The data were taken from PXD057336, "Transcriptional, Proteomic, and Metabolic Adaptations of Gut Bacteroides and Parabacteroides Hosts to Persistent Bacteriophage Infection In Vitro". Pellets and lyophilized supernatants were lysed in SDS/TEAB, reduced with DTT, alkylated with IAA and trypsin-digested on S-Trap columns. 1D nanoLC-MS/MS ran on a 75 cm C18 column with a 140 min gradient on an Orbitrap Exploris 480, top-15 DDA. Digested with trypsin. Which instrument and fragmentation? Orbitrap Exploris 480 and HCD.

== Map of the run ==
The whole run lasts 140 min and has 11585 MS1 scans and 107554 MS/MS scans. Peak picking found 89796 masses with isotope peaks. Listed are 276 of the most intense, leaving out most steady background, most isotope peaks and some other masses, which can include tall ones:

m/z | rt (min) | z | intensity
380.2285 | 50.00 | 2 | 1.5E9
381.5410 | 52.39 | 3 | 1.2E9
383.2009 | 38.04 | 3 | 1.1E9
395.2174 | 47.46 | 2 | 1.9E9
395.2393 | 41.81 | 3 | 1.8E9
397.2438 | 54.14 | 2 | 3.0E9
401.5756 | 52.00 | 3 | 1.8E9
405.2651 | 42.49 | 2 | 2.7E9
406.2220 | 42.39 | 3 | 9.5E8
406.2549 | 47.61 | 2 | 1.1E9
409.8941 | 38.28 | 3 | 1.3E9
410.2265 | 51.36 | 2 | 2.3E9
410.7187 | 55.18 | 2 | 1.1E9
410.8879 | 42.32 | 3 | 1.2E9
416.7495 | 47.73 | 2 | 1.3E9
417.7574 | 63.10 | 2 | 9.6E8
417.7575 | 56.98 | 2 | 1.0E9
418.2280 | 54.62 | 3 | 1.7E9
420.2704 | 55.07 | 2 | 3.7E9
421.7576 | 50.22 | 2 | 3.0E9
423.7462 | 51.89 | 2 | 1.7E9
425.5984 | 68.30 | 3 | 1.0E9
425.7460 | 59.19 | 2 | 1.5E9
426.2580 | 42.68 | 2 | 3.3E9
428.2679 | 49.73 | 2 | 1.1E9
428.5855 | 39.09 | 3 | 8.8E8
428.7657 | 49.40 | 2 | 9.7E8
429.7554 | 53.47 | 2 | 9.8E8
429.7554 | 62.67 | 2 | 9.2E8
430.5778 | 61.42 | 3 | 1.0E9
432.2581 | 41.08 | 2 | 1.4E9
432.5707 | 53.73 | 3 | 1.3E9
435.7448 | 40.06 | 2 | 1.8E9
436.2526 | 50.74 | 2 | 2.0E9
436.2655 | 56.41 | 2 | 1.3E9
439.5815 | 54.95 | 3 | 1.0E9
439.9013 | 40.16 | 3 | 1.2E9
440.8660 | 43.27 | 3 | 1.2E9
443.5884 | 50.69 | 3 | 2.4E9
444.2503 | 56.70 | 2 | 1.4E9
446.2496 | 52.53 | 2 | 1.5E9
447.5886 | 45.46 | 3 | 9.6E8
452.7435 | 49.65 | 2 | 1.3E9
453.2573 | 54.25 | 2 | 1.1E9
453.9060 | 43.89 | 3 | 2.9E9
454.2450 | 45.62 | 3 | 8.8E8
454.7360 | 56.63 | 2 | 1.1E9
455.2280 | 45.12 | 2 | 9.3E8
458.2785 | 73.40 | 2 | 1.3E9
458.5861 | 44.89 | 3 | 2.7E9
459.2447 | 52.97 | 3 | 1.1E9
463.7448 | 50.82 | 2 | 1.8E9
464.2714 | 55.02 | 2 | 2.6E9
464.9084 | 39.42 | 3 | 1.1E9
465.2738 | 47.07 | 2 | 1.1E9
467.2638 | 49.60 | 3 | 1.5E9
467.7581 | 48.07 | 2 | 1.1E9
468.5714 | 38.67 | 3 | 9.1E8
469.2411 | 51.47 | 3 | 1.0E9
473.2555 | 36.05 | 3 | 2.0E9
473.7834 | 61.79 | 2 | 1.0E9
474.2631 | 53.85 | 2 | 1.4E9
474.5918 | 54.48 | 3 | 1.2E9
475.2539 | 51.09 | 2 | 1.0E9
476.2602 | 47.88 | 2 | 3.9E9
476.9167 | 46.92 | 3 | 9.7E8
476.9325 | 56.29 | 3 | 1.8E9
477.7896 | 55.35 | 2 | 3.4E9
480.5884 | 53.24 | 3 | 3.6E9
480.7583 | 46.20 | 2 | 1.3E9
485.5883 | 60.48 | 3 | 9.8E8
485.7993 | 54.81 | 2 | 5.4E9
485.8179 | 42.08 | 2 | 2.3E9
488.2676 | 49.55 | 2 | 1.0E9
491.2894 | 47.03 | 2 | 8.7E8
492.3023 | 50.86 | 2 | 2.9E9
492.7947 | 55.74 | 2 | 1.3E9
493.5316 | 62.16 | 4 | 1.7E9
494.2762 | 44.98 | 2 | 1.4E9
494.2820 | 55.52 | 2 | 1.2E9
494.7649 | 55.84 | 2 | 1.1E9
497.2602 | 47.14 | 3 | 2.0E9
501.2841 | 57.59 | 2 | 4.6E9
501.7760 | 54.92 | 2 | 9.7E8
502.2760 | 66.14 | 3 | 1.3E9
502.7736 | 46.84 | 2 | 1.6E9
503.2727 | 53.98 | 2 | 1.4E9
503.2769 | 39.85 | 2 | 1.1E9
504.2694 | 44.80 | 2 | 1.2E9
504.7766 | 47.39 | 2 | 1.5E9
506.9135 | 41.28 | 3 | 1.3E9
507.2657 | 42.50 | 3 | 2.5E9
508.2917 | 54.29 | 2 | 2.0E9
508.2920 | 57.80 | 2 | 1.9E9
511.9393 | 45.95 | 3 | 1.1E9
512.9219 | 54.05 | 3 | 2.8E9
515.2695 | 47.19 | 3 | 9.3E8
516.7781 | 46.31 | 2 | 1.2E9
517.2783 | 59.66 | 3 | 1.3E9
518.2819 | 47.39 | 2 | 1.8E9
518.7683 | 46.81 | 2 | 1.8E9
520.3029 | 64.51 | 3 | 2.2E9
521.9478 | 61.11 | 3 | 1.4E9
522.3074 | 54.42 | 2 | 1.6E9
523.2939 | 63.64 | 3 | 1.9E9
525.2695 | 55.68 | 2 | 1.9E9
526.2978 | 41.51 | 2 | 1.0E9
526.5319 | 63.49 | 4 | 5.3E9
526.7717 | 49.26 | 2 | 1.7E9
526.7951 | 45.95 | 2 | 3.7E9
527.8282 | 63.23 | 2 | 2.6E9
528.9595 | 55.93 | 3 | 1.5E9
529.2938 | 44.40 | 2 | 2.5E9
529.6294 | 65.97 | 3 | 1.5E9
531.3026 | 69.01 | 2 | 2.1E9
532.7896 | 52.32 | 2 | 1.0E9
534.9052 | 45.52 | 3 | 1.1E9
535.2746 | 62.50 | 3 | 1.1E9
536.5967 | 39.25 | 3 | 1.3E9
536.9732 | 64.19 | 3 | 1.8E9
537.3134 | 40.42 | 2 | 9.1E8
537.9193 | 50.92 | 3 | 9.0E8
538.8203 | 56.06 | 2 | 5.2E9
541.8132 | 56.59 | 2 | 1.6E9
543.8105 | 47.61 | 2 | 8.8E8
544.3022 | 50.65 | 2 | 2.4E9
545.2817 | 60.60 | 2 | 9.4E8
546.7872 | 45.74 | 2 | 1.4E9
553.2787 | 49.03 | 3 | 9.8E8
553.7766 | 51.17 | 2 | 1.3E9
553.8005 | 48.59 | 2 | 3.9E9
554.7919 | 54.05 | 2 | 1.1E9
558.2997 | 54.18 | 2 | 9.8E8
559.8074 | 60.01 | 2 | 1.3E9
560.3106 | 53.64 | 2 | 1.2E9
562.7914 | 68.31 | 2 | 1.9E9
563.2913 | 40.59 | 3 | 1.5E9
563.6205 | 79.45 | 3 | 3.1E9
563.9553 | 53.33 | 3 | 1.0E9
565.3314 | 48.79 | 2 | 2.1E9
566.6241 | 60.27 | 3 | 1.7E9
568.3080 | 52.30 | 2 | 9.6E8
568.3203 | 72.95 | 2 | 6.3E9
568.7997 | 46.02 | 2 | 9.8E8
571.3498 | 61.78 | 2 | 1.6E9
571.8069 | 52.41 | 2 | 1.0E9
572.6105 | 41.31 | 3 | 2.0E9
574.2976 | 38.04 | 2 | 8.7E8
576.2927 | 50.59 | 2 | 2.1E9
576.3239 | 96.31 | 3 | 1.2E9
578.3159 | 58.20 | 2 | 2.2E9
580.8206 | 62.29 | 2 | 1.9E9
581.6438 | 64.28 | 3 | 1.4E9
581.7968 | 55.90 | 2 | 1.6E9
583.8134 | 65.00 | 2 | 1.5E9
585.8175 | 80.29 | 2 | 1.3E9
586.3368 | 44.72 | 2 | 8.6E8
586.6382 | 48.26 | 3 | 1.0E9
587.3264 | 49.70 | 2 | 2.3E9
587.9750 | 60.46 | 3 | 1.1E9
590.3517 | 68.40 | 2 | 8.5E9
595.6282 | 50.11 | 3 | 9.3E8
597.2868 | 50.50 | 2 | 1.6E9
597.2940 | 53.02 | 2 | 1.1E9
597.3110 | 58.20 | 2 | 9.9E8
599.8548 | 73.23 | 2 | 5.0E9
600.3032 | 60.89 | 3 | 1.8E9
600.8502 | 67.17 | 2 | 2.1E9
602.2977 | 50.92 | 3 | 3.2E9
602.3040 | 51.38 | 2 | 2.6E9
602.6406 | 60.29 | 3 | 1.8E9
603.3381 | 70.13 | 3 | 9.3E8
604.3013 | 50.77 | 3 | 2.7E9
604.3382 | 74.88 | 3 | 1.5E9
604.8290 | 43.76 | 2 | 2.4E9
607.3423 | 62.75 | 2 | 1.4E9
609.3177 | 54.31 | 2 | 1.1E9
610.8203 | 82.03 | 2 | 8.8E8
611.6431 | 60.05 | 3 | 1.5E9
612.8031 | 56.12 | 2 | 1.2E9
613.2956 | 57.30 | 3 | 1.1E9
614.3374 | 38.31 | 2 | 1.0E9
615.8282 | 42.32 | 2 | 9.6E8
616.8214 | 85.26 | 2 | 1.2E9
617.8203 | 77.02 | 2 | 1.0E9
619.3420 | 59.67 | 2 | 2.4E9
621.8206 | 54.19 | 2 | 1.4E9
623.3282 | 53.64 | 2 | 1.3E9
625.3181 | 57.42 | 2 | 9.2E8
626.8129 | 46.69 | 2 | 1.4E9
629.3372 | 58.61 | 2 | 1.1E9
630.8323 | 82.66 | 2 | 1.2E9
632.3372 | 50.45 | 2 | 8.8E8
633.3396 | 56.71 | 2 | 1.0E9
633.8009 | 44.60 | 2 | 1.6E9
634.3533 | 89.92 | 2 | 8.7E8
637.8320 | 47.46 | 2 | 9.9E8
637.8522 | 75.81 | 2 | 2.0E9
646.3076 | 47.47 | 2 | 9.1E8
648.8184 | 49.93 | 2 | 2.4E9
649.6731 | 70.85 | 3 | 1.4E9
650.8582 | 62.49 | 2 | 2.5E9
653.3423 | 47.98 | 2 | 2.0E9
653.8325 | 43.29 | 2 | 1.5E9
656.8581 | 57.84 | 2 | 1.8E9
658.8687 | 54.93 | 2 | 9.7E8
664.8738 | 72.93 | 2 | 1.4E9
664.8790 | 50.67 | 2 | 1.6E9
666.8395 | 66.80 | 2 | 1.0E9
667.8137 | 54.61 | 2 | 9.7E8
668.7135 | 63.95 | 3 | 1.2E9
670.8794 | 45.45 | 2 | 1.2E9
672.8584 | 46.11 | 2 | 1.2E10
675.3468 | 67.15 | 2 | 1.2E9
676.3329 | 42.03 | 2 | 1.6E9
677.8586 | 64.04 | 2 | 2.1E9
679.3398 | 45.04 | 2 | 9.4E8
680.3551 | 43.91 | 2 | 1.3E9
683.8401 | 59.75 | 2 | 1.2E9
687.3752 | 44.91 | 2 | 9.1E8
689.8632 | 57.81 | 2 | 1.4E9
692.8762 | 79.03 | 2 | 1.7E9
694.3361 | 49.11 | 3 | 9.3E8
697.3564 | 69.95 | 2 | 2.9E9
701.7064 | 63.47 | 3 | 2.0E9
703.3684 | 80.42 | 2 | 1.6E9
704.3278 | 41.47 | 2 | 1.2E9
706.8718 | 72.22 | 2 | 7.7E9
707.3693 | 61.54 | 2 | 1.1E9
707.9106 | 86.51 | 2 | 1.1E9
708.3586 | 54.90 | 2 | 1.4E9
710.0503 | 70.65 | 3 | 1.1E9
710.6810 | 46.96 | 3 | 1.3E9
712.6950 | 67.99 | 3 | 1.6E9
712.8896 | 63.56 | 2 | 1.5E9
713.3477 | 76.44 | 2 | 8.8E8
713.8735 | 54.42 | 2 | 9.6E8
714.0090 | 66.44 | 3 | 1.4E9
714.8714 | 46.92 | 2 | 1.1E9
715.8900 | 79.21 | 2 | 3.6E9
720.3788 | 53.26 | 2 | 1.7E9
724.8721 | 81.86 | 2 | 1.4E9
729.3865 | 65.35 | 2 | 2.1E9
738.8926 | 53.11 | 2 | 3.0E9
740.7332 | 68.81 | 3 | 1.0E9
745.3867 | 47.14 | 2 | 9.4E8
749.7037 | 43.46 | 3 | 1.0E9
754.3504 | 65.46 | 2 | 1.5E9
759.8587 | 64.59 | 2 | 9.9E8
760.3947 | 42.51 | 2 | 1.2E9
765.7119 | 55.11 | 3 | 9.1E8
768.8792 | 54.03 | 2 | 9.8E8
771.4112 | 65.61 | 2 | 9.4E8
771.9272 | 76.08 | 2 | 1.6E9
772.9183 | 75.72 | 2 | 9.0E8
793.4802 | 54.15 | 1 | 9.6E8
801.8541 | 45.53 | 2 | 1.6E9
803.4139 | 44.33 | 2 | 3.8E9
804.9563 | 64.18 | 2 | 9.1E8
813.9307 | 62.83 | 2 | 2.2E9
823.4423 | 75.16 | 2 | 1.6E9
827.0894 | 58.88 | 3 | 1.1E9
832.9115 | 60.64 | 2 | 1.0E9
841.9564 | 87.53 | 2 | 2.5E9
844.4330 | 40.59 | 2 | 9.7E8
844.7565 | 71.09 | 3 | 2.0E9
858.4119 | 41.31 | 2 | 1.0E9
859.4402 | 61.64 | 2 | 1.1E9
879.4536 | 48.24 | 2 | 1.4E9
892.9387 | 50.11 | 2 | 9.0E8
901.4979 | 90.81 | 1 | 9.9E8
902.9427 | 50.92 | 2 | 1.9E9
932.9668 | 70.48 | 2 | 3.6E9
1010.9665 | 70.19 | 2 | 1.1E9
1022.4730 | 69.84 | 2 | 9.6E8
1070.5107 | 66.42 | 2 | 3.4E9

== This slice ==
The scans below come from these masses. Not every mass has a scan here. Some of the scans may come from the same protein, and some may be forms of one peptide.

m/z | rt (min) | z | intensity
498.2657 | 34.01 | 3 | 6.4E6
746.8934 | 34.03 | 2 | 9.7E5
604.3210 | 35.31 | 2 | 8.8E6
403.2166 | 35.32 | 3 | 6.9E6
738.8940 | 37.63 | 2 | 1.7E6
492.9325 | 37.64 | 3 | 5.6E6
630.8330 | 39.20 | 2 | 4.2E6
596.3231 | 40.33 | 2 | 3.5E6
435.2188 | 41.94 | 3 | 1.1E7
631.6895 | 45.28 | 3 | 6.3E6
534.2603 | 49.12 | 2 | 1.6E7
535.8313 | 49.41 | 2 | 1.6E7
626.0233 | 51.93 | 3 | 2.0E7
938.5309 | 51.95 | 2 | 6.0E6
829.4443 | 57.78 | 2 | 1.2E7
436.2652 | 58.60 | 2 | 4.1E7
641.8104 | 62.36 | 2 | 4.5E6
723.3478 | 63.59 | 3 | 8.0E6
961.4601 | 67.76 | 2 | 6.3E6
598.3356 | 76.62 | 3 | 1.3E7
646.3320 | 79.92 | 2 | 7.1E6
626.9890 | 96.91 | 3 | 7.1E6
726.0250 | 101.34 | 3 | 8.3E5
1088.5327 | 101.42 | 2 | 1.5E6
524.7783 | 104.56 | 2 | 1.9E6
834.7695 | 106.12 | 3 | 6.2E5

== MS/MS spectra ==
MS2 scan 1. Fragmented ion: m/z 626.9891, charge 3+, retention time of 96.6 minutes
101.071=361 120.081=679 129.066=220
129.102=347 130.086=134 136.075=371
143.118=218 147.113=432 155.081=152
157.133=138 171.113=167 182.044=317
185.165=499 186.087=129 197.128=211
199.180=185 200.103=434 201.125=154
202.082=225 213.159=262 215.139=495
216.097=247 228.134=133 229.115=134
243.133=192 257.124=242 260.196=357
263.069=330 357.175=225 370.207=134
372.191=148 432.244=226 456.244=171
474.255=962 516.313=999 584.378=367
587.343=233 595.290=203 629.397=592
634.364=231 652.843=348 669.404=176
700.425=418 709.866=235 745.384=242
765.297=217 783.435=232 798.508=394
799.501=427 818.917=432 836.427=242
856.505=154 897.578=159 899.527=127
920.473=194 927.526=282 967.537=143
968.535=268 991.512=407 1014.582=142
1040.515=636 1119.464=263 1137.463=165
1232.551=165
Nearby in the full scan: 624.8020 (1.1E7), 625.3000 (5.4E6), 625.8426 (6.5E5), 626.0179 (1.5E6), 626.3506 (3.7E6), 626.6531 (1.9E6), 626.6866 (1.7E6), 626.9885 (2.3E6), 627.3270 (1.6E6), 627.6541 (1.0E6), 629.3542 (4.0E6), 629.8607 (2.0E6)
Explained peaks: nothing assigned
Top hit: none found

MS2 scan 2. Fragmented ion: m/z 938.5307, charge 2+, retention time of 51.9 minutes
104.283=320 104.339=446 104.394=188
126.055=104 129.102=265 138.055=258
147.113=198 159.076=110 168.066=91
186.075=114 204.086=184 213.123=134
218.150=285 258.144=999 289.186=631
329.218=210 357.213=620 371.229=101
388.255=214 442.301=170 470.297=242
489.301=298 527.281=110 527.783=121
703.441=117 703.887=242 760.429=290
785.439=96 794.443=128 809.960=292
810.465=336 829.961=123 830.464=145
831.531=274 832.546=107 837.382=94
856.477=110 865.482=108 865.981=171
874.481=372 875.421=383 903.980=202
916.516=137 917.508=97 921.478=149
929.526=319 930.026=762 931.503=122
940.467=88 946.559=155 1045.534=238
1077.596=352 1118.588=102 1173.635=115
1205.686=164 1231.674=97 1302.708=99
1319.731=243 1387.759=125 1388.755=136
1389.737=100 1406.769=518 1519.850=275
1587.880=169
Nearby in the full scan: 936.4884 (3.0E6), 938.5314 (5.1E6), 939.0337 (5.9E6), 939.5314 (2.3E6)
Explained peaks: 129.102 -> y1-H2O, 147.113 -> y1, 159.076 -> b2, 218.150 -> y2, 258.144 -> b3, 289.186 -> y3, 329.218 -> a4, 357.213 -> b4, 371.229 -> y4-NH3, 388.255 -> y4, 442.301 -> a5, 470.297 -> b5, 489.301 -> y5, 703.441 -> y7, 703.887 -> y13++, 760.429 -> y14++, 785.439 -> b15-H2O++, 794.443 -> b15++, 809.960 -> y15++, 810.465 -> y15++ isotope, 829.961 -> b16++, 830.464 -> b16++ isotope, 831.531 -> y8, 856.477 -> b17-H2O++, 865.482 -> b17++, 865.981 -> b17++ isotope, 929.526 -> precursor-H2O++, 930.026 -> precursor-NH3++, 946.559 -> y9, 1045.534 -> b10, 1077.596 -> y10, 1173.635 -> b11, 1205.686 -> y11, 1302.708 -> y12-NH3, 1319.731 -> y12, 1387.759 -> b13, 1388.755 -> y13-H2O, 1389.737 -> y13-NH3, 1406.769 -> y13, 1519.850 -> y14, 1587.880 -> b15
Top hit: TGVVLSNKMDKTITVAAK
Posterior probability: 99%

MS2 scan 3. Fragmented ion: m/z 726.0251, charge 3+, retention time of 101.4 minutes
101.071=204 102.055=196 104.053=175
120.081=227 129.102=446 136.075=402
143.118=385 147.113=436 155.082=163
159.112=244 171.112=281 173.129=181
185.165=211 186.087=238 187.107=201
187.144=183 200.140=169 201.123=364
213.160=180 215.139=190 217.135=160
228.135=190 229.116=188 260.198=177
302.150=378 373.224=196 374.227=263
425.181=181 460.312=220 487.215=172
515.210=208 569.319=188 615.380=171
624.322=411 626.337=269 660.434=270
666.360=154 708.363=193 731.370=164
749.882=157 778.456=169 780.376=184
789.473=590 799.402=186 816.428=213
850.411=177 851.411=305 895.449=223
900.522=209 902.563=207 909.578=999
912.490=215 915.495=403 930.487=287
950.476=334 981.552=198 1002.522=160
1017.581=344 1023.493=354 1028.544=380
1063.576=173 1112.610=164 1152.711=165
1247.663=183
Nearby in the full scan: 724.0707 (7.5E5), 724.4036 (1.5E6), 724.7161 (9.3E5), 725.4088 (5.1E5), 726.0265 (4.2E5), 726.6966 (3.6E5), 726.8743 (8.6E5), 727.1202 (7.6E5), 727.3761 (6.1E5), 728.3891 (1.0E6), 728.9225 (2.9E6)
Explained peaks: 102.055 -> E immonium, 129.102 -> y1-H2O, 147.113 -> y1, 187.144 -> y3++, 260.198 -> y2, 460.312 -> y4, 487.215 -> a6, 515.210 -> b6, 660.434 -> y6, 789.473 -> y7, 902.563 -> y8, 1002.522 -> y19++, 1017.581 -> y9
Top hit: DGGDGISNLNSEDIESISILK
Posterior probability: 99%

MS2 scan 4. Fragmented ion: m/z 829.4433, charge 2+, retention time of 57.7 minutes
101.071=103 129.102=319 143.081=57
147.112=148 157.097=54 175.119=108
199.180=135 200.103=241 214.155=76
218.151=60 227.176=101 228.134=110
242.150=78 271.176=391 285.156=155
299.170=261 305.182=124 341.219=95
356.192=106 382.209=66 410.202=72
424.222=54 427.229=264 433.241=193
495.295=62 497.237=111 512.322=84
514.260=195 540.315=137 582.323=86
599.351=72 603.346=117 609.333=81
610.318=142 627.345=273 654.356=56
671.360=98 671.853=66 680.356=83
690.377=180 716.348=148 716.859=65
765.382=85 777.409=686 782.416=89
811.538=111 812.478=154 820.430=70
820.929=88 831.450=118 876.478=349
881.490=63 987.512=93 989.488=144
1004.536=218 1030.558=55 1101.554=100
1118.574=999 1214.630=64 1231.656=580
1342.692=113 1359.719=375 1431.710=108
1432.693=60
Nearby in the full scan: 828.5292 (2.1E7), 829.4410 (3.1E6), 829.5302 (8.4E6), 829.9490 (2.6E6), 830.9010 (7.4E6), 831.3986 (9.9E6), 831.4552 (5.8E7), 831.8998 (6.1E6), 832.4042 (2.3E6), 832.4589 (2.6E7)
Explained peaks: 101.071 -> Q immonium, 129.102 -> y1-H2O, 143.081 -> b2, 147.112 -> y1, 157.097 -> int. GV, 200.103 -> b3, 214.155 -> int. QI-CO, 218.151 -> y2, 228.134 -> int. VQ, 242.150 -> int. QI, 271.176 -> a4, 285.156 -> int. GVQ, 299.170 -> b4, 305.182 -> y3, 341.219 -> int. VQI, 356.192 -> int. QIN, 410.202 -> b5-NH3, 427.229 -> b5, 433.241 -> y5, 512.322 -> a6, 540.315 -> b6, 603.346 -> y7, 654.356 -> b7, 671.360 -> y14-H2O++, 671.853 -> y14-NH3++, 690.377 -> y8, 765.382 -> b8-NH3, 777.409 -> y9, 782.416 -> b8, 820.929 -> precursor-NH3++, 876.478 -> y10, 881.490 -> b9, 987.512 -> y11-NH3, 1004.536 -> y11, 1101.554 -> y12-NH3, 1118.574 -> y12, 1214.630 -> y13-NH3, 1231.656 -> y13, 1342.692 -> y14-NH3, 1359.719 -> y14
Top hit: AAGVQINQVSSGLGASAK
Posterior probability: 99%

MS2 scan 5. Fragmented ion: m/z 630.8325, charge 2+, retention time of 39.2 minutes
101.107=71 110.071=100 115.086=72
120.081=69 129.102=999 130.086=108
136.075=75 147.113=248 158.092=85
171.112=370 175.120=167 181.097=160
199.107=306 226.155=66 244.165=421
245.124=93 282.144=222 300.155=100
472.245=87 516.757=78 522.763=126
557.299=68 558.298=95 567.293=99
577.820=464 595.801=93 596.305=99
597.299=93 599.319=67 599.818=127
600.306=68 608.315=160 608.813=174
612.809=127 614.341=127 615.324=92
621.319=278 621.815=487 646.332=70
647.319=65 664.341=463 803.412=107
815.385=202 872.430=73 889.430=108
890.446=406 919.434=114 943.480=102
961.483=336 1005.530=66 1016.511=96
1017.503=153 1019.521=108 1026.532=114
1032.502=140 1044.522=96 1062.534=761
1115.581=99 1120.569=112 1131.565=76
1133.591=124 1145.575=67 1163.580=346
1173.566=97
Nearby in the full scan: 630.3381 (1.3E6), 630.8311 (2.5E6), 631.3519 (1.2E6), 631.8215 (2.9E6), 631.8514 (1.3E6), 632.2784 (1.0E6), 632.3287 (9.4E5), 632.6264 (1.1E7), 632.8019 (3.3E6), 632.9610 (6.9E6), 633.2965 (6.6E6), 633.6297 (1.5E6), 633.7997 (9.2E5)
Explained peaks: 101.107 -> K immonium, 120.081 -> F immonium, 129.102 -> y1-H2O, 130.086 -> y1-NH3, 147.113 -> y1, 226.155 -> y2-H2O, 244.165 -> y2, 472.245 -> y8++, 557.299 -> y10++, 621.815 -> precursor-H2O++, 815.385 -> y7, 872.430 -> b8-NH3, 889.430 -> b8, 943.480 -> y8, 1017.503 -> b9
Top hit: FGLKNEEAQPK
Posterior probability: 99%

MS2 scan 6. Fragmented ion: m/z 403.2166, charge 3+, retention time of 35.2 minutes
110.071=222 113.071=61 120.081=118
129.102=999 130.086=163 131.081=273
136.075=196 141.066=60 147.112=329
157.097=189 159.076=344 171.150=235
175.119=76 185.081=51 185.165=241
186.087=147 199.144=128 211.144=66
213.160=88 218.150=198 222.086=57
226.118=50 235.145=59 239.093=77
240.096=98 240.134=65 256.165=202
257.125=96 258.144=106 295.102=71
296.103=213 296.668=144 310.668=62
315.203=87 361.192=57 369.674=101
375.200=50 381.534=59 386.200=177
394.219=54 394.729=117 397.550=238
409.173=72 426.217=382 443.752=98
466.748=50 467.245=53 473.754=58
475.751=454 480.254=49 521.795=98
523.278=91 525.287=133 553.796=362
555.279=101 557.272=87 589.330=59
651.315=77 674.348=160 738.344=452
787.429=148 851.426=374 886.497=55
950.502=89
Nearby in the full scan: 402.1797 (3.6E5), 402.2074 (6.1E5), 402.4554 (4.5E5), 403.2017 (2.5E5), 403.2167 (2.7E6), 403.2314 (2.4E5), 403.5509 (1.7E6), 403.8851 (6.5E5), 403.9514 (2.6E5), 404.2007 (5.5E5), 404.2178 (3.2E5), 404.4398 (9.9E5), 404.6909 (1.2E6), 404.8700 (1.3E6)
Relative to scan 2, this peptide measures about 668.42 Da lighter. Recurring here: that scan's b2, b3 and y1. Moved by the same mass, divided by the ion's charge: that scan's y10 to 409.173 (y3 here), y12 to 651.315 (y5 here), y13 to 738.344 (y6 here), y13++ to 369.674 (y6++ here), y14 to 851.426 (y7 here).
Explained peaks: 129.102 -> y1-H2O, 130.086 -> y1-NH3, 131.081 -> a2, 141.066 -> b2-H2O, 147.112 -> y1, 157.097 -> int. GV, 159.076 -> b2, 171.150 -> int. VV-CO, 185.165 -> int. VL-CO, 199.144 -> int. VV, 213.160 -> int. VL, 240.134 -> b3-H2O, 256.165 -> int. GVV, 258.144 -> b3, 369.674 -> y6++, 394.219 -> y7-CH4SO++, 409.173 -> y3, 426.217 -> y7++, 443.752 -> y8-CH4SO++, 466.748 -> y8-H2O++, 473.754 -> b9++, 475.751 -> y8++, 521.795 -> y10-CH4SO++, 525.287 -> y9++, 553.796 -> y10++, 651.315 -> y5, 674.348 -> y6-CH4SO, 738.344 -> y6, 787.429 -> y7-CH4SO, 851.426 -> y7, 886.497 -> y8-CH4SO, 950.502 -> y8
Top hit: TGVVLSNKM(+15.99)DK
Posterior probability: 99%

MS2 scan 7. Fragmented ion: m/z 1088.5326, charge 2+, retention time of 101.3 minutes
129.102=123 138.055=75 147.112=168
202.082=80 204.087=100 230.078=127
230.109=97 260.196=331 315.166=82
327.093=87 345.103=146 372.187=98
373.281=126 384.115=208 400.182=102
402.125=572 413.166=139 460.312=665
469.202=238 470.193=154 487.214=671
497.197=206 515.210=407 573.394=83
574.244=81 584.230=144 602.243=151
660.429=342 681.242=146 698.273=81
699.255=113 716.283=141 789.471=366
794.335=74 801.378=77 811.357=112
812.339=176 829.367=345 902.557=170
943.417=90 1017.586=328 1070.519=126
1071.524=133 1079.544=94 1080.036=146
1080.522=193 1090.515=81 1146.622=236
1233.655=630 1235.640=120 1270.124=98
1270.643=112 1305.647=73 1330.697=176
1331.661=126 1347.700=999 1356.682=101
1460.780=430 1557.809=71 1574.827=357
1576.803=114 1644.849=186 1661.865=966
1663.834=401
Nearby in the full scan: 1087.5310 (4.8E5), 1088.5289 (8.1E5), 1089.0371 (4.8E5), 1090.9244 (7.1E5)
The same neutral mass as scan 3, in a different charge state and at about the same time. Recurring here: that scan's b6, y1, y2, y4, y6, y7, y8 and y9.
Explained peaks: 129.102 -> y1-H2O, 147.112 -> y1, 202.082 -> a3, 230.078 -> b3, 260.196 -> y2, 315.166 -> int. ISN, 327.093 -> b4-H2O, 345.103 -> b4, 372.187 -> int. GISN, 373.281 -> y3, 384.115 -> b5-H2O, 402.125 -> b5, 460.312 -> y4, 487.214 -> a6, 497.197 -> b6-H2O, 515.210 -> b6, 573.394 -> y5, 574.244 -> a7, 584.230 -> b7-H2O, 602.243 -> b7, 660.429 -> y6, 698.273 -> b8-H2O, 699.255 -> b8-NH3, 716.283 -> b8, 789.471 -> y7, 801.378 -> a9, 811.357 -> b9-H2O, 812.339 -> b9-NH3, 829.367 -> b9, 902.557 -> y8, 943.417 -> b10, 1017.586 -> y9, 1080.036 -> precursor-NH3++, 1146.622 -> y10, 1233.655 -> y11, 1347.700 -> y12, 1460.780 -> y13, 1557.809 -> y14-NH3, 1574.827 -> y14, 1644.849 -> y15-NH3, 1661.865 -> y15
Top hit: DGGDGISNLNSEDIESISILK
Posterior probability: 99%

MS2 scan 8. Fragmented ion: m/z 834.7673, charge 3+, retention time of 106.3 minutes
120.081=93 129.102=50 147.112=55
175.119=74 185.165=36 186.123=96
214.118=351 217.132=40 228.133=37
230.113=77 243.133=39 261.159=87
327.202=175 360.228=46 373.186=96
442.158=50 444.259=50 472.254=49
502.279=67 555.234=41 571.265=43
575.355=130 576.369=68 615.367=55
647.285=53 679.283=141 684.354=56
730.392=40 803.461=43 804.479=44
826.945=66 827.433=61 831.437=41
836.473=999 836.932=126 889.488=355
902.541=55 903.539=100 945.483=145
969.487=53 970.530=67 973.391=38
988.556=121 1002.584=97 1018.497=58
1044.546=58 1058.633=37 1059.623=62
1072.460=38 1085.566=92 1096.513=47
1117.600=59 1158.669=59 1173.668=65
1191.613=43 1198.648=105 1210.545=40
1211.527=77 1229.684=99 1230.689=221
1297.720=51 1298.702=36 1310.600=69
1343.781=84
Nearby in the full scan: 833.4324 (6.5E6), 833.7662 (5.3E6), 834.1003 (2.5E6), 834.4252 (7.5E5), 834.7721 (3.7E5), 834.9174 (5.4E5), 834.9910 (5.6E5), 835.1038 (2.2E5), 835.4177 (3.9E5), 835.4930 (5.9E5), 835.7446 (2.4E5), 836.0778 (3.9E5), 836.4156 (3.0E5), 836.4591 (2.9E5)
Explained peaks: nothing assigned
Top hit: none found
Seems to contain ions of: NVNSDGSNNAVIEFVNTDLPVMR, charge 3, m/z 835.74; its peaks: 175.119 -> y1, 214.118 -> b2, 502.279 -> y4, 615.367 -> y5, 730.392 -> y6, 831.437 -> y7, 945.483 -> y8, 973.391 -> b10, 1044.546 -> y9, 1072.460 -> b11, 1191.613 -> y10

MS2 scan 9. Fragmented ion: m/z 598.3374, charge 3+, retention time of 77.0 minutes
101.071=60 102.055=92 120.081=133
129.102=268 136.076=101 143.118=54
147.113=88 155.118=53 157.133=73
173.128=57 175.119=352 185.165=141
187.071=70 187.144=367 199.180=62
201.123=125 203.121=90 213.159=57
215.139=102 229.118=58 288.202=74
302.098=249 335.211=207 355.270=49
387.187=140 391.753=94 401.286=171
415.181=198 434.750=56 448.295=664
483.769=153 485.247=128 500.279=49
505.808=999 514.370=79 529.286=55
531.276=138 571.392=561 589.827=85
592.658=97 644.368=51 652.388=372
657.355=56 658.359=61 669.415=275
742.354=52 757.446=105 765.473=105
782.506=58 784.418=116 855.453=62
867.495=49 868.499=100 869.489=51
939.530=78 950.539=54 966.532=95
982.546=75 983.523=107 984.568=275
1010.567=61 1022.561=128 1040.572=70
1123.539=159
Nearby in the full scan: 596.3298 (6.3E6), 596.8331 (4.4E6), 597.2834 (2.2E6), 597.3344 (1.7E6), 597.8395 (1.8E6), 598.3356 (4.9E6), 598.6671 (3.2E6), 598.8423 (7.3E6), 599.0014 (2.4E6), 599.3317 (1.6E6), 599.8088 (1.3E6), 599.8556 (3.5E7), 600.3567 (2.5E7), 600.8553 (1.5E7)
Explained peaks: nothing assigned
Top hit: unassigned

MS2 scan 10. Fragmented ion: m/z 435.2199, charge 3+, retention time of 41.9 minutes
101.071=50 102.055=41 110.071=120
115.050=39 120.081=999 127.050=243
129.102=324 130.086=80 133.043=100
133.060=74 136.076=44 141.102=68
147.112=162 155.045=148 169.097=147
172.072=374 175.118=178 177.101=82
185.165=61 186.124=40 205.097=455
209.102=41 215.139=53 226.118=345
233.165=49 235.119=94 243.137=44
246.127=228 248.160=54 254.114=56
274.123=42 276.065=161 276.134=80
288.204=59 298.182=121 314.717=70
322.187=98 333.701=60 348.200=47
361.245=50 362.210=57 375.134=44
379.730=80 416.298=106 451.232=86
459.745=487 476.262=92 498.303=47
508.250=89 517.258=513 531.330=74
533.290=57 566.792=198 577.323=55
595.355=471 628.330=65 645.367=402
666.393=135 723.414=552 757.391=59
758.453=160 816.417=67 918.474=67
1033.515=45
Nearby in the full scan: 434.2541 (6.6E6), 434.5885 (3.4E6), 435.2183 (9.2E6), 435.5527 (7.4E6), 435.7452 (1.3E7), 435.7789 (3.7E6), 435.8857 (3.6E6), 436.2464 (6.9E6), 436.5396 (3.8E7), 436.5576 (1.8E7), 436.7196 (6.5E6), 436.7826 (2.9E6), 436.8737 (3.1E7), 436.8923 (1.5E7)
Explained peaks: 133.043 -> C(cam) immonium, 155.045 -> b2-NH3, 172.072 -> b2, 175.118 -> y1, 254.114 -> b3-NH3, 288.204 -> y2, 375.134 -> int. VDC(+57.02), 379.730 -> y6++, 416.298 -> y3, 451.232 -> y7-NH3++, 459.745 -> y7++, 508.250 -> y8-H2O++, 517.258 -> y8++, 531.330 -> y4, 566.792 -> y9++, 645.367 -> y5, 758.453 -> y6, 1033.515 -> y8
Top hit: GNVDC(+57.02)INDKLR
Posterior probability: 99%
Likely also present: FGAPHITK, charge 2, m/z 435.74; its peaks: 147.112 -> y1, 205.097 -> b2, 248.160 -> y2, 276.134 -> b3, 361.245 -> y3, 498.303 -> y4, 595.355 -> y5, 666.393 -> y6, 723.414 -> y7

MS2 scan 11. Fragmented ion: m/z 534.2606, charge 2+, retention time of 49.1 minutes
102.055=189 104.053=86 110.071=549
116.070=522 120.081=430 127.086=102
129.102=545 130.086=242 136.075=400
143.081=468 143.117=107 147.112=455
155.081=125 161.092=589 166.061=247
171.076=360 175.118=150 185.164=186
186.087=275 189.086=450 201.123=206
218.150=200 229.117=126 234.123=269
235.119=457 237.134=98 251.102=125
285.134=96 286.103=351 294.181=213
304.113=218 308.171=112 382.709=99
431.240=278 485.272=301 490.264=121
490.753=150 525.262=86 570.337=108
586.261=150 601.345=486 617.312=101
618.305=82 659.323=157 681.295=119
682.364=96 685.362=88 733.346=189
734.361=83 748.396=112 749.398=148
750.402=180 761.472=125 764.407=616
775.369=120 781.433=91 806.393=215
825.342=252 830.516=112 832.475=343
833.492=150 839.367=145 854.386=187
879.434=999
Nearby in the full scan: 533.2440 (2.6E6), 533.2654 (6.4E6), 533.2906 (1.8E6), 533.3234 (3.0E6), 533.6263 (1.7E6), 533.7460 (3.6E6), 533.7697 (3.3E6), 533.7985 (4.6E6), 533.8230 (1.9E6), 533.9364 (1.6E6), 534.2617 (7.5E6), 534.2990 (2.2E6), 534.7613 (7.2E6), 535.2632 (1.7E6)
Explained peaks: 110.071 -> H immonium, 120.081 -> F immonium, 129.102 -> y1-H2O, 130.086 -> y1-NH3, 136.075 -> Y immonium, 147.112 -> y1, 161.092 -> a2, 171.076 -> b2-H2O, 189.086 -> b2, 285.134 -> int. HF, 286.103 -> b3-H2O, 294.181 -> y2, 304.113 -> b3, 308.171 -> int. GLH, 382.709 -> y6++, 431.240 -> y3, 601.345 -> y5, 764.407 -> y6, 879.434 -> y7
Top hit: STDYGLHFK
Posterior probability: 99%

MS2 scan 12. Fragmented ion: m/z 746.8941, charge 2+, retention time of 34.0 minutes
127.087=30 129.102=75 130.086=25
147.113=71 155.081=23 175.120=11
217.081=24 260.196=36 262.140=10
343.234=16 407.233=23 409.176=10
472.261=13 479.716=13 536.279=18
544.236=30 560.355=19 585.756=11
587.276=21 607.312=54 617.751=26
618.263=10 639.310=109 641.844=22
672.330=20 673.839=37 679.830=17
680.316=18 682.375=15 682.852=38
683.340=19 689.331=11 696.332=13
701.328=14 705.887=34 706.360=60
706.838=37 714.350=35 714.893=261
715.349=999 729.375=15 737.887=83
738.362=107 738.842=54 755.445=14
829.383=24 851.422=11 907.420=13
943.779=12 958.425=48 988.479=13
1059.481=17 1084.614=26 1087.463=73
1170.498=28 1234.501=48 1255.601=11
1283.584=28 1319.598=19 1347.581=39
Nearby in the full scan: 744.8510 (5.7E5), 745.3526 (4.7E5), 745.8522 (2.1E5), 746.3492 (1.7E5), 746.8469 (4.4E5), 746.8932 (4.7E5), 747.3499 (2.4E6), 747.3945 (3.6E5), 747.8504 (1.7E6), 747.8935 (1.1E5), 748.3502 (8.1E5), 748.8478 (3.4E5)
Against scan 6, this peptide measures about 285.15 Da heavier. The peaks in common include scan 6's y1, y3 and y7.
Explained peaks: 129.102 -> y1-H2O, 130.086 -> y1-NH3, 147.113 -> y1, 262.140 -> y2, 409.176 -> y3, 607.312 -> b11-H2O++, 673.839 -> b12++, 682.375 -> y12++, 714.893 -> precursor-CH4SO++, 737.887 -> precursor-H2O++, 755.445 -> b7, 851.422 -> y7, 1084.614 -> b10
Top hit: ERTGVVLSNKM(+15.99)DK
Posterior probability: 90%
Likely also present: SEVRDNQEEM(+15.99)LK, charge 2, m/z 747.35; its peaks: 217.081 -> b2, 260.196 -> y2, 407.233 -> y3, 536.279 -> y4, 587.276 -> b5, 829.383 -> b7, 907.420 -> y7, 958.425 -> b8, 1087.463 -> b9, 1234.501 -> b10, 1347.581 -> b11

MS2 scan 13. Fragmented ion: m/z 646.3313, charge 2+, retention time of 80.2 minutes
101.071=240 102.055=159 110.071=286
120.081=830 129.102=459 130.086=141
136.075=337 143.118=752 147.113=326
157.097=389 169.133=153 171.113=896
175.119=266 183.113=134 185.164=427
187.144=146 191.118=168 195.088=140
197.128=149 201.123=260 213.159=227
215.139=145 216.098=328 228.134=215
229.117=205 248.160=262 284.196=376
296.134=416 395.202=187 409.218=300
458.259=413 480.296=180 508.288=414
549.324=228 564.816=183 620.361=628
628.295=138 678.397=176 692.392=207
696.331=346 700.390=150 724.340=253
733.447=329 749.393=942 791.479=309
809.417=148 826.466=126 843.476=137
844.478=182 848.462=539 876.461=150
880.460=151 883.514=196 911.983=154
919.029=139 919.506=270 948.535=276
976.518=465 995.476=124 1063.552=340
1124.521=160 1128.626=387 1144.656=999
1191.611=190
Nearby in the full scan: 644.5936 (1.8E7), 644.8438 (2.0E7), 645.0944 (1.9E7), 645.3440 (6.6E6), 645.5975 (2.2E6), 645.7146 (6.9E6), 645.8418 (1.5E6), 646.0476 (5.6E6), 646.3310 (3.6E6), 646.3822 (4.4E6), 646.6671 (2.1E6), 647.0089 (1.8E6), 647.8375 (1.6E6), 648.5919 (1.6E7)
Explained peaks: nothing assigned
Top hit: no confident match
Seems to contain ions of: VALVTGHIPVSQIASTITK, charge 3, m/z 645.71; its peaks: 147.113 -> y1, 171.113 -> b2, 248.160 -> y2, 284.196 -> b3, 549.324 -> y5, 620.361 -> y6, 678.397 -> b7, 733.447 -> y7, 791.479 -> b8, 948.535 -> y9, 1144.656 -> y11

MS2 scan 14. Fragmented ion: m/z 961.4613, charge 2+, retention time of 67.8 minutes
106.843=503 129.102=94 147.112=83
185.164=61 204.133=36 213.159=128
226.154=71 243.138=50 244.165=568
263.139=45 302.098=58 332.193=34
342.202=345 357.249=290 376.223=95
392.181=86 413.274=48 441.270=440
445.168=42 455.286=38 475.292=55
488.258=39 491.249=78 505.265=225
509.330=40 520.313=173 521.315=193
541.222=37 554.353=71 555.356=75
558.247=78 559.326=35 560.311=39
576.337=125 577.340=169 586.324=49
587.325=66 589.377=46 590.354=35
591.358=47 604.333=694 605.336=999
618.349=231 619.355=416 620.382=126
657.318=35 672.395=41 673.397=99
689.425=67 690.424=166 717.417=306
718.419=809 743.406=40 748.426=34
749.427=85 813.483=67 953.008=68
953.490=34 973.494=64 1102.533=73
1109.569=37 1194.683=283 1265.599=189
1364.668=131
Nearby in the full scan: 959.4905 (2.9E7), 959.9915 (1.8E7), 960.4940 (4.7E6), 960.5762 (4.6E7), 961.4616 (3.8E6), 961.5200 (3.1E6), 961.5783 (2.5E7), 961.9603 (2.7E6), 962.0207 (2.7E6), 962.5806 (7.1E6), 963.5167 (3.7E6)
Explained peaks: 129.102 -> y1-H2O, 147.112 -> y1, 226.154 -> y2-H2O, 244.165 -> y2, 357.249 -> y3, 445.168 -> b5, 541.222 -> b6-NH3, 558.247 -> b6, 657.318 -> b7, 743.406 -> y8, 973.494 -> y10, 1102.533 -> y11, 1265.599 -> y12, 1364.668 -> y13
Top hit: DASGNIVYETEGSNAGLPK
Posterior probability: 99%
Likely also present: GDEIANKPVANPLSALQGK, charge 2, m/z 961.52; its peaks: 204.133 -> y2, 302.098 -> b3, 332.193 -> y3, 813.483 -> y8, 1194.683 -> y12

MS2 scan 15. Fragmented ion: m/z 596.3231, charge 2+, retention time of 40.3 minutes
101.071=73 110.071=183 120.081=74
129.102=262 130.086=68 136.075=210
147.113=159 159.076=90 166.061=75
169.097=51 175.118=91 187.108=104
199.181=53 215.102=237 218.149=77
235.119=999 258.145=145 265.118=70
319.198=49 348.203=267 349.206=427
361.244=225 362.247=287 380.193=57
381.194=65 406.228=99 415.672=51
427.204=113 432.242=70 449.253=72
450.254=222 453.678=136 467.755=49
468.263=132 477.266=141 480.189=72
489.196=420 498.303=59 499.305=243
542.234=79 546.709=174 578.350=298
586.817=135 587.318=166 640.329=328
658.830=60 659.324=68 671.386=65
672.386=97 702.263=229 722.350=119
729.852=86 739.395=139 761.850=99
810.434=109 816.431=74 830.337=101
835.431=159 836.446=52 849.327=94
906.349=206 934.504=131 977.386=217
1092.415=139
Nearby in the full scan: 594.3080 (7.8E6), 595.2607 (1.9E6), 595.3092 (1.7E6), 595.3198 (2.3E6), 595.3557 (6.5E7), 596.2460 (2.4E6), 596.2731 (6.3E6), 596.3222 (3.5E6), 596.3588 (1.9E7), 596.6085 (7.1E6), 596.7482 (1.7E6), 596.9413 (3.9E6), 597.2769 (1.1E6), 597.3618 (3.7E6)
Compared with scan 6, the neutral mass is about 16.00 Da lighter. The peaks in common include scan 6's b2, b3 and y1. Shifted by that mass, divided by the ion's charge: that scan's y6 to 722.350, y7 to 835.431, y8 to 934.504, y8++ to 467.755.
Explained peaks: 129.102 -> y1-H2O, 130.086 -> y1-NH3, 147.113 -> y1, 159.076 -> b2, 258.145 -> b3, 467.755 -> y8++, 587.318 -> precursor-H2O++, 722.350 -> y6, 835.431 -> y7, 934.504 -> y8
Top hit: TGVVLSNKMDK
Posterior probability: 90%
Likely also present: TYGGHGEQM(+15.99)AVYASTAK, charge 3, m/z 596.27; its peaks: 218.149 -> y2, 265.118 -> b2, 319.198 -> y3, 406.228 -> y4, 477.266 -> y5, 640.329 -> y6, 739.395 -> y7, 810.434 -> y8, 830.337 -> b8

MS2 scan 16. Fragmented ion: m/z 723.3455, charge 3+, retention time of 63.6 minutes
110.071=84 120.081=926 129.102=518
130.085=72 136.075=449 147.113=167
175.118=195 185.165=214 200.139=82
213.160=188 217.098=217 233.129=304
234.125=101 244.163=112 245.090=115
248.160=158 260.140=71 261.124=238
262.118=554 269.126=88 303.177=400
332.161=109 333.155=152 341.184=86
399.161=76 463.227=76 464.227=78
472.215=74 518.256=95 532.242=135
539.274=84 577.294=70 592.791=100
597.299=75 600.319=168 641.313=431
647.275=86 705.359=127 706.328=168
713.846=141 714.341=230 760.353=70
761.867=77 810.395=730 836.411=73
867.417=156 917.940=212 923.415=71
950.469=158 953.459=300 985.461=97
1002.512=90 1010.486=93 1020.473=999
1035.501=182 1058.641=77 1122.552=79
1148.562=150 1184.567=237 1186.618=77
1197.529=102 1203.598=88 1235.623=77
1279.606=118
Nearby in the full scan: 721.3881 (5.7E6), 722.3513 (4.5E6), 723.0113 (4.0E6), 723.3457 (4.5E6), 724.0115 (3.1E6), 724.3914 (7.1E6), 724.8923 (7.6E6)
Explained peaks: 120.081 -> F immonium, 136.075 -> Y immonium, 175.118 -> y1, 233.129 -> int. PY-CO, 234.125 -> a2, 245.090 -> b2-NH3, 260.140 -> int. MK, 261.124 -> int. PY, 262.118 -> b2, 269.126 -> int. NPG, 303.177 -> y2, 333.155 -> b3, 341.184 -> int. PGSV, 532.242 -> y4, 600.319 -> int. PGSVMK, 647.275 -> y5, 760.353 -> y6, 761.867 -> y13++, 810.395 -> y14++, 867.417 -> y15++, 917.940 -> y16++, 923.415 -> y7, 953.459 -> y17++, 1010.486 -> y18++, 1020.473 -> y8, 1148.562 -> y9, 1279.606 -> y10
Top hit: FNATNPGSVMKPYIDNDQR picked at isotope +1
Posterior probability: 99%

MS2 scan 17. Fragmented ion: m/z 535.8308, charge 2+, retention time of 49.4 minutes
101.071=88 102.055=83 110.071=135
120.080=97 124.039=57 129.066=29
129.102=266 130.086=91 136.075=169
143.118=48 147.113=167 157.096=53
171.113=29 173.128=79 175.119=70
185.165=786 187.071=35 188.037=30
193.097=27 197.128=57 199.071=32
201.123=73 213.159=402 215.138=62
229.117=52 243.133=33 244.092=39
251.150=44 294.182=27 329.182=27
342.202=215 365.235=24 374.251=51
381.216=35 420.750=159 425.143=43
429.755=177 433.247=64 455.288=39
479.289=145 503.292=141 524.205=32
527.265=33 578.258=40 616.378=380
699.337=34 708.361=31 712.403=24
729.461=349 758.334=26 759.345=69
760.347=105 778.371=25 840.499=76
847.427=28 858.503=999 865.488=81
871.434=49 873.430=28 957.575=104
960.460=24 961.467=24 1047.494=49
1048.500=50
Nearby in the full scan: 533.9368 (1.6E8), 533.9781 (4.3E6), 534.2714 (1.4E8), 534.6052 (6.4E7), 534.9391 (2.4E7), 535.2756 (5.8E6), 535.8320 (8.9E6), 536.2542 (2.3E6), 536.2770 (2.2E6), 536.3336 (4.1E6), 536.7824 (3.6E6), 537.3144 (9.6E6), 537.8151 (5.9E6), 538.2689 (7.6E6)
Explained peaks: 102.055 -> E immonium, 129.102 -> y1-H2O, 130.086 -> y1-NH3, 147.113 -> y1, 185.165 -> a2, 201.123 -> y2-NH3, 213.159 -> b2, 215.138 -> int. EI-CO, 229.117 -> int. VE, 243.133 -> int. EI, 342.202 -> b3, 365.235 -> y6++, 374.251 -> y3, 420.750 -> y7-H2O++, 429.755 -> y7++, 455.288 -> b4, 479.289 -> y8++, 503.292 -> y4, 616.378 -> y5, 729.461 -> y6, 840.499 -> y7-H2O, 858.503 -> y7, 957.575 -> y8
Top hit: LVEIIERAK
Posterior probability: 99%

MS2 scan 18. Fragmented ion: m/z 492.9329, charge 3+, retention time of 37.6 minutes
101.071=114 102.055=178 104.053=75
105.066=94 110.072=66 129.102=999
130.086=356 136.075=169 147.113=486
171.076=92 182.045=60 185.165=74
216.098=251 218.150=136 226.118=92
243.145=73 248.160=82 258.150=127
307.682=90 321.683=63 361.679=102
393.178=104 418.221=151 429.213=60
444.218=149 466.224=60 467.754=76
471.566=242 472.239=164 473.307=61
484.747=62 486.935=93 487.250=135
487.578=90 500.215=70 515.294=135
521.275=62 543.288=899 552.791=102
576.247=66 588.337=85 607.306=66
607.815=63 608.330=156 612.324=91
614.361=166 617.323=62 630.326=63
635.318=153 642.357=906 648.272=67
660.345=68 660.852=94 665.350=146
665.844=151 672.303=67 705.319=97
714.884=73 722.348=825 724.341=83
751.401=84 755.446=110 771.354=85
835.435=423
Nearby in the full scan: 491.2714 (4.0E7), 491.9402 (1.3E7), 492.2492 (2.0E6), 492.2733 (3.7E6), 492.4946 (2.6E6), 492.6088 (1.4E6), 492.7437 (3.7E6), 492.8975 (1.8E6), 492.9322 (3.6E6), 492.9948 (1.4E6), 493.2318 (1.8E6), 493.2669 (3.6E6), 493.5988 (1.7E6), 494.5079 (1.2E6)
Relative to scan 12, this peptide measures about 16.00 Da lighter. Shared peaks include that scan's b7 and y1. Shifted by that mass, divided by the ion's charge: that scan's b12++ to 665.844, y3 to 393.178, y7 to 835.435.
Explained peaks: 102.055 -> a1, 104.053 -> M immonium, 129.102 -> y1-H2O, 130.086 -> y1-NH3, 147.113 -> y1, 243.145 -> int. NK, 321.683 -> b6++, 361.679 -> y6++, 393.178 -> y3, 418.221 -> y7++, 444.218 -> b4, 467.754 -> y8++, 486.935 -> precursor-H2O+++, 515.294 -> a5, 521.275 -> y4, 543.288 -> b5, 608.330 -> b11++, 614.361 -> a6, 635.318 -> y5, 642.357 -> b6, 665.844 -> b12++, 705.319 -> y6-NH3, 722.348 -> y6, 755.446 -> b7, 835.435 -> y7
Top hit: ERTGVVLSNKMDK
Posterior probability: 99%

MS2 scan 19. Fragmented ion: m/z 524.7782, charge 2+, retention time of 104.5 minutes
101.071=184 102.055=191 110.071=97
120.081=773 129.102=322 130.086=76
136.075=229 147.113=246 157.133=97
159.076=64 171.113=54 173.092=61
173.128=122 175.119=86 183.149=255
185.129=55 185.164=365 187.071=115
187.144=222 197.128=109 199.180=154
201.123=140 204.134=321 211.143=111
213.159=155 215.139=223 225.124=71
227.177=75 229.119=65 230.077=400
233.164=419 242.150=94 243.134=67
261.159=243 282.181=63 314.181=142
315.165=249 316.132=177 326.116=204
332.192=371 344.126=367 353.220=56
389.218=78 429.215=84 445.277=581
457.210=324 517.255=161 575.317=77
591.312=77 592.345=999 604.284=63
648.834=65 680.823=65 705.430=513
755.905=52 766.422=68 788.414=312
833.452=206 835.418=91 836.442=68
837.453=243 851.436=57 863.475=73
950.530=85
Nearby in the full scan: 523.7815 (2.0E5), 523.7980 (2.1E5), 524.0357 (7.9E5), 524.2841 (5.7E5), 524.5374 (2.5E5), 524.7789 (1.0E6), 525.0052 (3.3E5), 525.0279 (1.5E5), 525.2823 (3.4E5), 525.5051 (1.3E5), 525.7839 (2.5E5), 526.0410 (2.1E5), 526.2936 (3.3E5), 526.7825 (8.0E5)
Explained peaks: 101.071 -> Q immonium, 120.081 -> F immonium, 129.102 -> y1-H2O, 130.086 -> y1-NH3, 147.113 -> y1, 173.128 -> int. SI-CO, 199.180 -> int. IL-CO, 201.123 -> int. SI, 204.134 -> y2, 227.177 -> int. IL, 233.164 -> int. LF-CO, 242.150 -> int. IQ, 261.159 -> int. LF, 314.181 -> y3-H2O, 315.165 -> y3-NH3, 316.132 -> a3, 326.116 -> b3-H2O, 332.192 -> y3, 344.126 -> b3, 353.220 -> y6++, 389.218 -> int. FIQ, 429.215 -> a4, 445.277 -> y4, 457.210 -> b4, 575.317 -> y5-NH3, 592.345 -> y5, 604.284 -> b5, 705.430 -> y6
Top hit: C(+39.99)SILFIQGK
Posterior probability: 70%
Other contenders: other, probability 30%

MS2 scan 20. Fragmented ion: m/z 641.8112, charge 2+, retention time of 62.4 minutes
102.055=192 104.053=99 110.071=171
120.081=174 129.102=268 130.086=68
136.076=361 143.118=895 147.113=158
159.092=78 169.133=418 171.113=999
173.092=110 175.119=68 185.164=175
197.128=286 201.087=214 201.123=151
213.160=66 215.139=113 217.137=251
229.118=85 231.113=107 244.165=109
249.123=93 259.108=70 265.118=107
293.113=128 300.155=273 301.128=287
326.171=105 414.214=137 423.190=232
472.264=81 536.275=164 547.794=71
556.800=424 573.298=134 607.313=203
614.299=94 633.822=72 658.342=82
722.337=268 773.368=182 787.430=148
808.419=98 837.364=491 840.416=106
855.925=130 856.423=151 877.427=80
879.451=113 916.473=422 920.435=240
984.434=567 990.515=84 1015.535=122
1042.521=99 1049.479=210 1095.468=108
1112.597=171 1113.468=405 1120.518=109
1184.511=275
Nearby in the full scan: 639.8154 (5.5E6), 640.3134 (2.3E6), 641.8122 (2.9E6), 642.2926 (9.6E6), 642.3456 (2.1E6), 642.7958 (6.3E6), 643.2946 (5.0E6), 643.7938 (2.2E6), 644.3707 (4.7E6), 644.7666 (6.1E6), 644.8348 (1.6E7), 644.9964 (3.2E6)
Explained peaks: 102.055 -> E immonium, 104.053 -> M immonium, 129.102 -> y1-H2O, 130.086 -> y1-NH3, 136.076 -> Y immonium, 147.113 -> y1, 244.165 -> y2, 265.118 -> a2, 293.113 -> b2, 472.264 -> y4, 877.427 -> y8, 990.515 -> y9
Top hit: YEINAGYPMPK
Posterior probability: 90%
Likely also present: VAEFDDALM(+15.99)EK, charge 2, m/z 642.29; its peaks: 171.113 -> b2, 300.155 -> b3, 423.190 -> y3, 536.275 -> y4, 607.313 -> y5, 722.337 -> y6, 837.364 -> y7, 984.434 -> y8, 1184.511 -> y10

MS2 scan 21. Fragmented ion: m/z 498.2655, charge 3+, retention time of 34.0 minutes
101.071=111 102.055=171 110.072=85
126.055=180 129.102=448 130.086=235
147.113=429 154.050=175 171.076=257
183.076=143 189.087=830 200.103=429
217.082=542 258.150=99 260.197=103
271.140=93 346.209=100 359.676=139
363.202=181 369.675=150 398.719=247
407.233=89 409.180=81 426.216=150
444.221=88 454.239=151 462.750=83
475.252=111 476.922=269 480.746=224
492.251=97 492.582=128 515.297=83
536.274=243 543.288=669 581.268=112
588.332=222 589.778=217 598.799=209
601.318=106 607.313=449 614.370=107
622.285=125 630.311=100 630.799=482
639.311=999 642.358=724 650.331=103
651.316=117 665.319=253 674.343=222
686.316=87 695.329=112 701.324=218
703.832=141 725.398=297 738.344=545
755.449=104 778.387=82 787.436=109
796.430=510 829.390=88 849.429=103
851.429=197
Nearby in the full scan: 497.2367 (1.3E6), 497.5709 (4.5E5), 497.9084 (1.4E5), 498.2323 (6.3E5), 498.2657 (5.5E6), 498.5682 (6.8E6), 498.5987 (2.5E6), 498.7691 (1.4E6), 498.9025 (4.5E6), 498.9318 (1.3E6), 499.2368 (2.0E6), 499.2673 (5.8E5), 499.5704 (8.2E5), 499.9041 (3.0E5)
Same neutral mass as scan 12, in a different charge state and at about the same time. The peaks in common include that scan's b7, y1, y3 and y7.
Explained peaks: 102.055 -> a1, 129.102 -> y1-H2O, 130.086 -> y1-NH3, 147.113 -> y1, 369.675 -> y6++, 409.180 -> y3, 426.216 -> y7++, 444.221 -> b4, 492.582 -> precursor-NH3+++, 515.297 -> a5, 543.288 -> b5, 607.313 -> b11-H2O++, 642.358 -> b6, 651.316 -> y5, 665.319 -> b12-NH3++, 674.343 -> y6-CH4SO, 738.344 -> y6, 755.449 -> b7, 787.436 -> y7-CH4SO, 851.429 -> y7
Top hit: ERTGVVLSNKM(+15.99)DK
Posterior probability: 99%
Likely also present: AQAHIEAGAK, charge 2, m/z 498.27; its peaks: 200.103 -> b2, 271.140 -> b3, 346.209 -> y4, 475.252 -> y5, 588.332 -> y6, 725.398 -> y7, 778.387 -> b8, 796.430 -> y8

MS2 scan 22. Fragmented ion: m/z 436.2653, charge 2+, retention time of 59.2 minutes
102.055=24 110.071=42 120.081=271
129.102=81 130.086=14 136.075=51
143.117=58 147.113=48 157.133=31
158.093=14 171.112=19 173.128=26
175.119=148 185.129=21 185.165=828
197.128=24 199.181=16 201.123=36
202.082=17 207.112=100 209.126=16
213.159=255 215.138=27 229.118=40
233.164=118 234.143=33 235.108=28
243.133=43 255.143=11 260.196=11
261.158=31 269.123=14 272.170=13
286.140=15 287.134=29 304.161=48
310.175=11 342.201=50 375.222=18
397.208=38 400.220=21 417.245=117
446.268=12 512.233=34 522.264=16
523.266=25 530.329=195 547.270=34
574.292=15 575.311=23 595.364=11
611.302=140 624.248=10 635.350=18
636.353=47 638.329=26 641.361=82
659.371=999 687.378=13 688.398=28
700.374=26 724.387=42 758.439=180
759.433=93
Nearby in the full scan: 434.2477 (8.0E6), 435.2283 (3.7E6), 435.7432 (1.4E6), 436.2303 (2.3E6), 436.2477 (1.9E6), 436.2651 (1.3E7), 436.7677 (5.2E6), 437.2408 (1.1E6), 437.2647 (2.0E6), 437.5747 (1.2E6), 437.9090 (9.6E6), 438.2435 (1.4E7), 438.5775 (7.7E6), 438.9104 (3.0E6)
Compared with scan 17, this peptide measures about 199.13 Da lighter. The peaks in common include scan 17's b2 and b3. Moved by the same mass: that scan's y3 to 175.119 (y1 here), y4 to 304.161 (y2 here), y5 to 417.245 (y3 here), y6 to 530.329 (y4 here), y7 to 659.371 (y5 here).
Explained peaks: 102.055 -> E immonium, 158.093 -> y1-NH3, 175.119 -> y1, 185.165 -> a2, 201.123 -> int. VE-CO, 213.159 -> b2, 215.138 -> int. EI-CO, 229.118 -> int. VE, 243.133 -> int. EI, 287.134 -> y2-NH3, 304.161 -> y2, 342.201 -> b3, 400.220 -> y3-NH3, 417.245 -> y3, 530.329 -> y4, 641.361 -> y5-H2O, 659.371 -> y5, 758.439 -> y6
Top hit: LVEIIER
Posterior probability: 98%
Likely also present: FLVDYSK, charge 2, m/z 436.23; its peaks: 147.113 -> y1, 234.143 -> y2, 261.158 -> b2, 397.208 -> y3, 512.233 -> y4, 611.302 -> y5, 724.387 -> y6

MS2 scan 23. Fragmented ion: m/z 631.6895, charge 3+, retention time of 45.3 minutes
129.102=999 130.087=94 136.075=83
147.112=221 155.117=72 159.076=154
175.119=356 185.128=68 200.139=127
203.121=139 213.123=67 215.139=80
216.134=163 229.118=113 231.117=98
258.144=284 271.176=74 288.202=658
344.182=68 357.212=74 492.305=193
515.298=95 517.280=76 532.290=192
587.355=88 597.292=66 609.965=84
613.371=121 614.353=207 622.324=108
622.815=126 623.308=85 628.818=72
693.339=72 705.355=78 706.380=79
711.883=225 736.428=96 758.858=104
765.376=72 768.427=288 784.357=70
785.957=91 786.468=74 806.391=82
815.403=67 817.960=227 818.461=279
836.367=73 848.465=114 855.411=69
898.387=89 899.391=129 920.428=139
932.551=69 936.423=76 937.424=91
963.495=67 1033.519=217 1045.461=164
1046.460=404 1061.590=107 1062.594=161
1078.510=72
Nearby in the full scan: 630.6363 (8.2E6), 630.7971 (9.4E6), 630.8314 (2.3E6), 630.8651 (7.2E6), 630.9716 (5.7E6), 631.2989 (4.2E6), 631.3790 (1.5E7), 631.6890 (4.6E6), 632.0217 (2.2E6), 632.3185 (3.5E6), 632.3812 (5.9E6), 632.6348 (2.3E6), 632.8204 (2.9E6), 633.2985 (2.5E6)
Explained peaks: 129.102 -> y1-H2O, 130.087 -> y1-NH3, 147.112 -> y1, 159.076 -> b2, 200.139 -> y2-H2O, 258.144 -> b3, 271.176 -> y3-H2O, 357.212 -> b4, 711.883 -> y13++, 736.428 -> y14-CH4SO++, 768.427 -> y14++, 785.957 -> y15-CH4SO++, 817.960 -> y15++, 818.461 -> y15++ isotope
Top hit: TGVVLSNKM(+15.99)DKTITVAAK picked at isotope +1
Posterior probability: 90%

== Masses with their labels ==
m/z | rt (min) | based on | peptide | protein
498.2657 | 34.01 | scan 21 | ERTGVVLSNKM(+15.99)DK | rpsQ
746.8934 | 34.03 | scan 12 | ERTGVVLSNKM(+15.99)DK | rpsQ
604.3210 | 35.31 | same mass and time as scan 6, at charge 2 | TGVVLSNKM(+15.99)DK | rpsQ
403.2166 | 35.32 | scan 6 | TGVVLSNKM(+15.99)DK | rpsQ
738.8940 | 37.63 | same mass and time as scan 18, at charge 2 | ERTGVVLSNKMDK | rpsQ
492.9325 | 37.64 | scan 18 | ERTGVVLSNKMDK | rpsQ
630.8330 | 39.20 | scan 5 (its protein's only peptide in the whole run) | FGLKNEEAQPK | xynA (rests on one peptide)
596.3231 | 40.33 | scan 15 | TGVVLSNKMDK | rpsQ
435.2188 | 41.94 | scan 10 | GNVDC(+57.02)INDKLR | Ferrienterobactin receptor (A0A6N2UI04)
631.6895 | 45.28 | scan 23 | TGVVLSNKM(+15.99)DKTITVAAK picked at isotope +1 | rpsQ
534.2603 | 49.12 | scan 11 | STDYGLHFK | Kelch repeat protein (A0A412P959)
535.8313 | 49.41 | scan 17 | LVEIIERAK | rpsQ
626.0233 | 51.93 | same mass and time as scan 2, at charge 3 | TGVVLSNKMDKTITVAAK | rpsQ
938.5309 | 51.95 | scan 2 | TGVVLSNKMDKTITVAAK | rpsQ
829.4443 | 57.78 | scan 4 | AAGVQINQVSSGLGASAK | Ferrienterobactin receptor (A0A6N2UI04)
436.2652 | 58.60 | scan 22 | LVEIIER | rpsQ
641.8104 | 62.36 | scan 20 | YEINAGYPMPK | Vitamin B12 transporter BtuB (A0A6N2V314)
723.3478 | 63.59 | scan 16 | FNATNPGSVMKPYIDNDQR picked at isotope +1 | Vitamin B12 transporter BtuB (A0A6N2V314)
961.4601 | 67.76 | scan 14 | DASGNIVYETEGSNAGLPK | Ferrienterobactin receptor (A0A6N2UI04)
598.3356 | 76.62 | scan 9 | no label | -
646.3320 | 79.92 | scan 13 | no label | -
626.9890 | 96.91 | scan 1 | no label | -
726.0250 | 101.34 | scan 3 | DGGDGISNLNSEDIESISILK | Ferrienterobactin receptor (A0A6N2UI04)
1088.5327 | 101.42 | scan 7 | DGGDGISNLNSEDIESISILK | Ferrienterobactin receptor (A0A6N2UI04)
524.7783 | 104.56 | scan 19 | C(+39.99)SILFIQGK (uncertain) | Kelch repeat protein (A0A412P959), if the peptide is right
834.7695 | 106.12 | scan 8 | no label | -

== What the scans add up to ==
- Scans 2, 6, 12, 15, 17, 18, 21, 22 and 23: 5 peptides of Small ribosomal subunit protein uS17 (rpsQ, A0A3E4NMX8, Bacteroides xylanisolvens). These scans cover residues 13-32 and 81-89 of its 89 residues.
- Scans 3, 4, 7, 10 and 14: 4 peptides of Ferrienterobactin receptor (fepA_3, A0A6N2UI04, Bacteroides intestinalis). These scans cover residues 175-192, 238-258, 500-510 and 846-864 of its 1045 residues.
- Scans 16 and 20: 2 peptides of Vitamin B12 transporter BtuB (btuB_7, A0A6N2V314, Bacteroides intestinalis). These scans cover residues 261-279 and 615-625 of its 636 residues.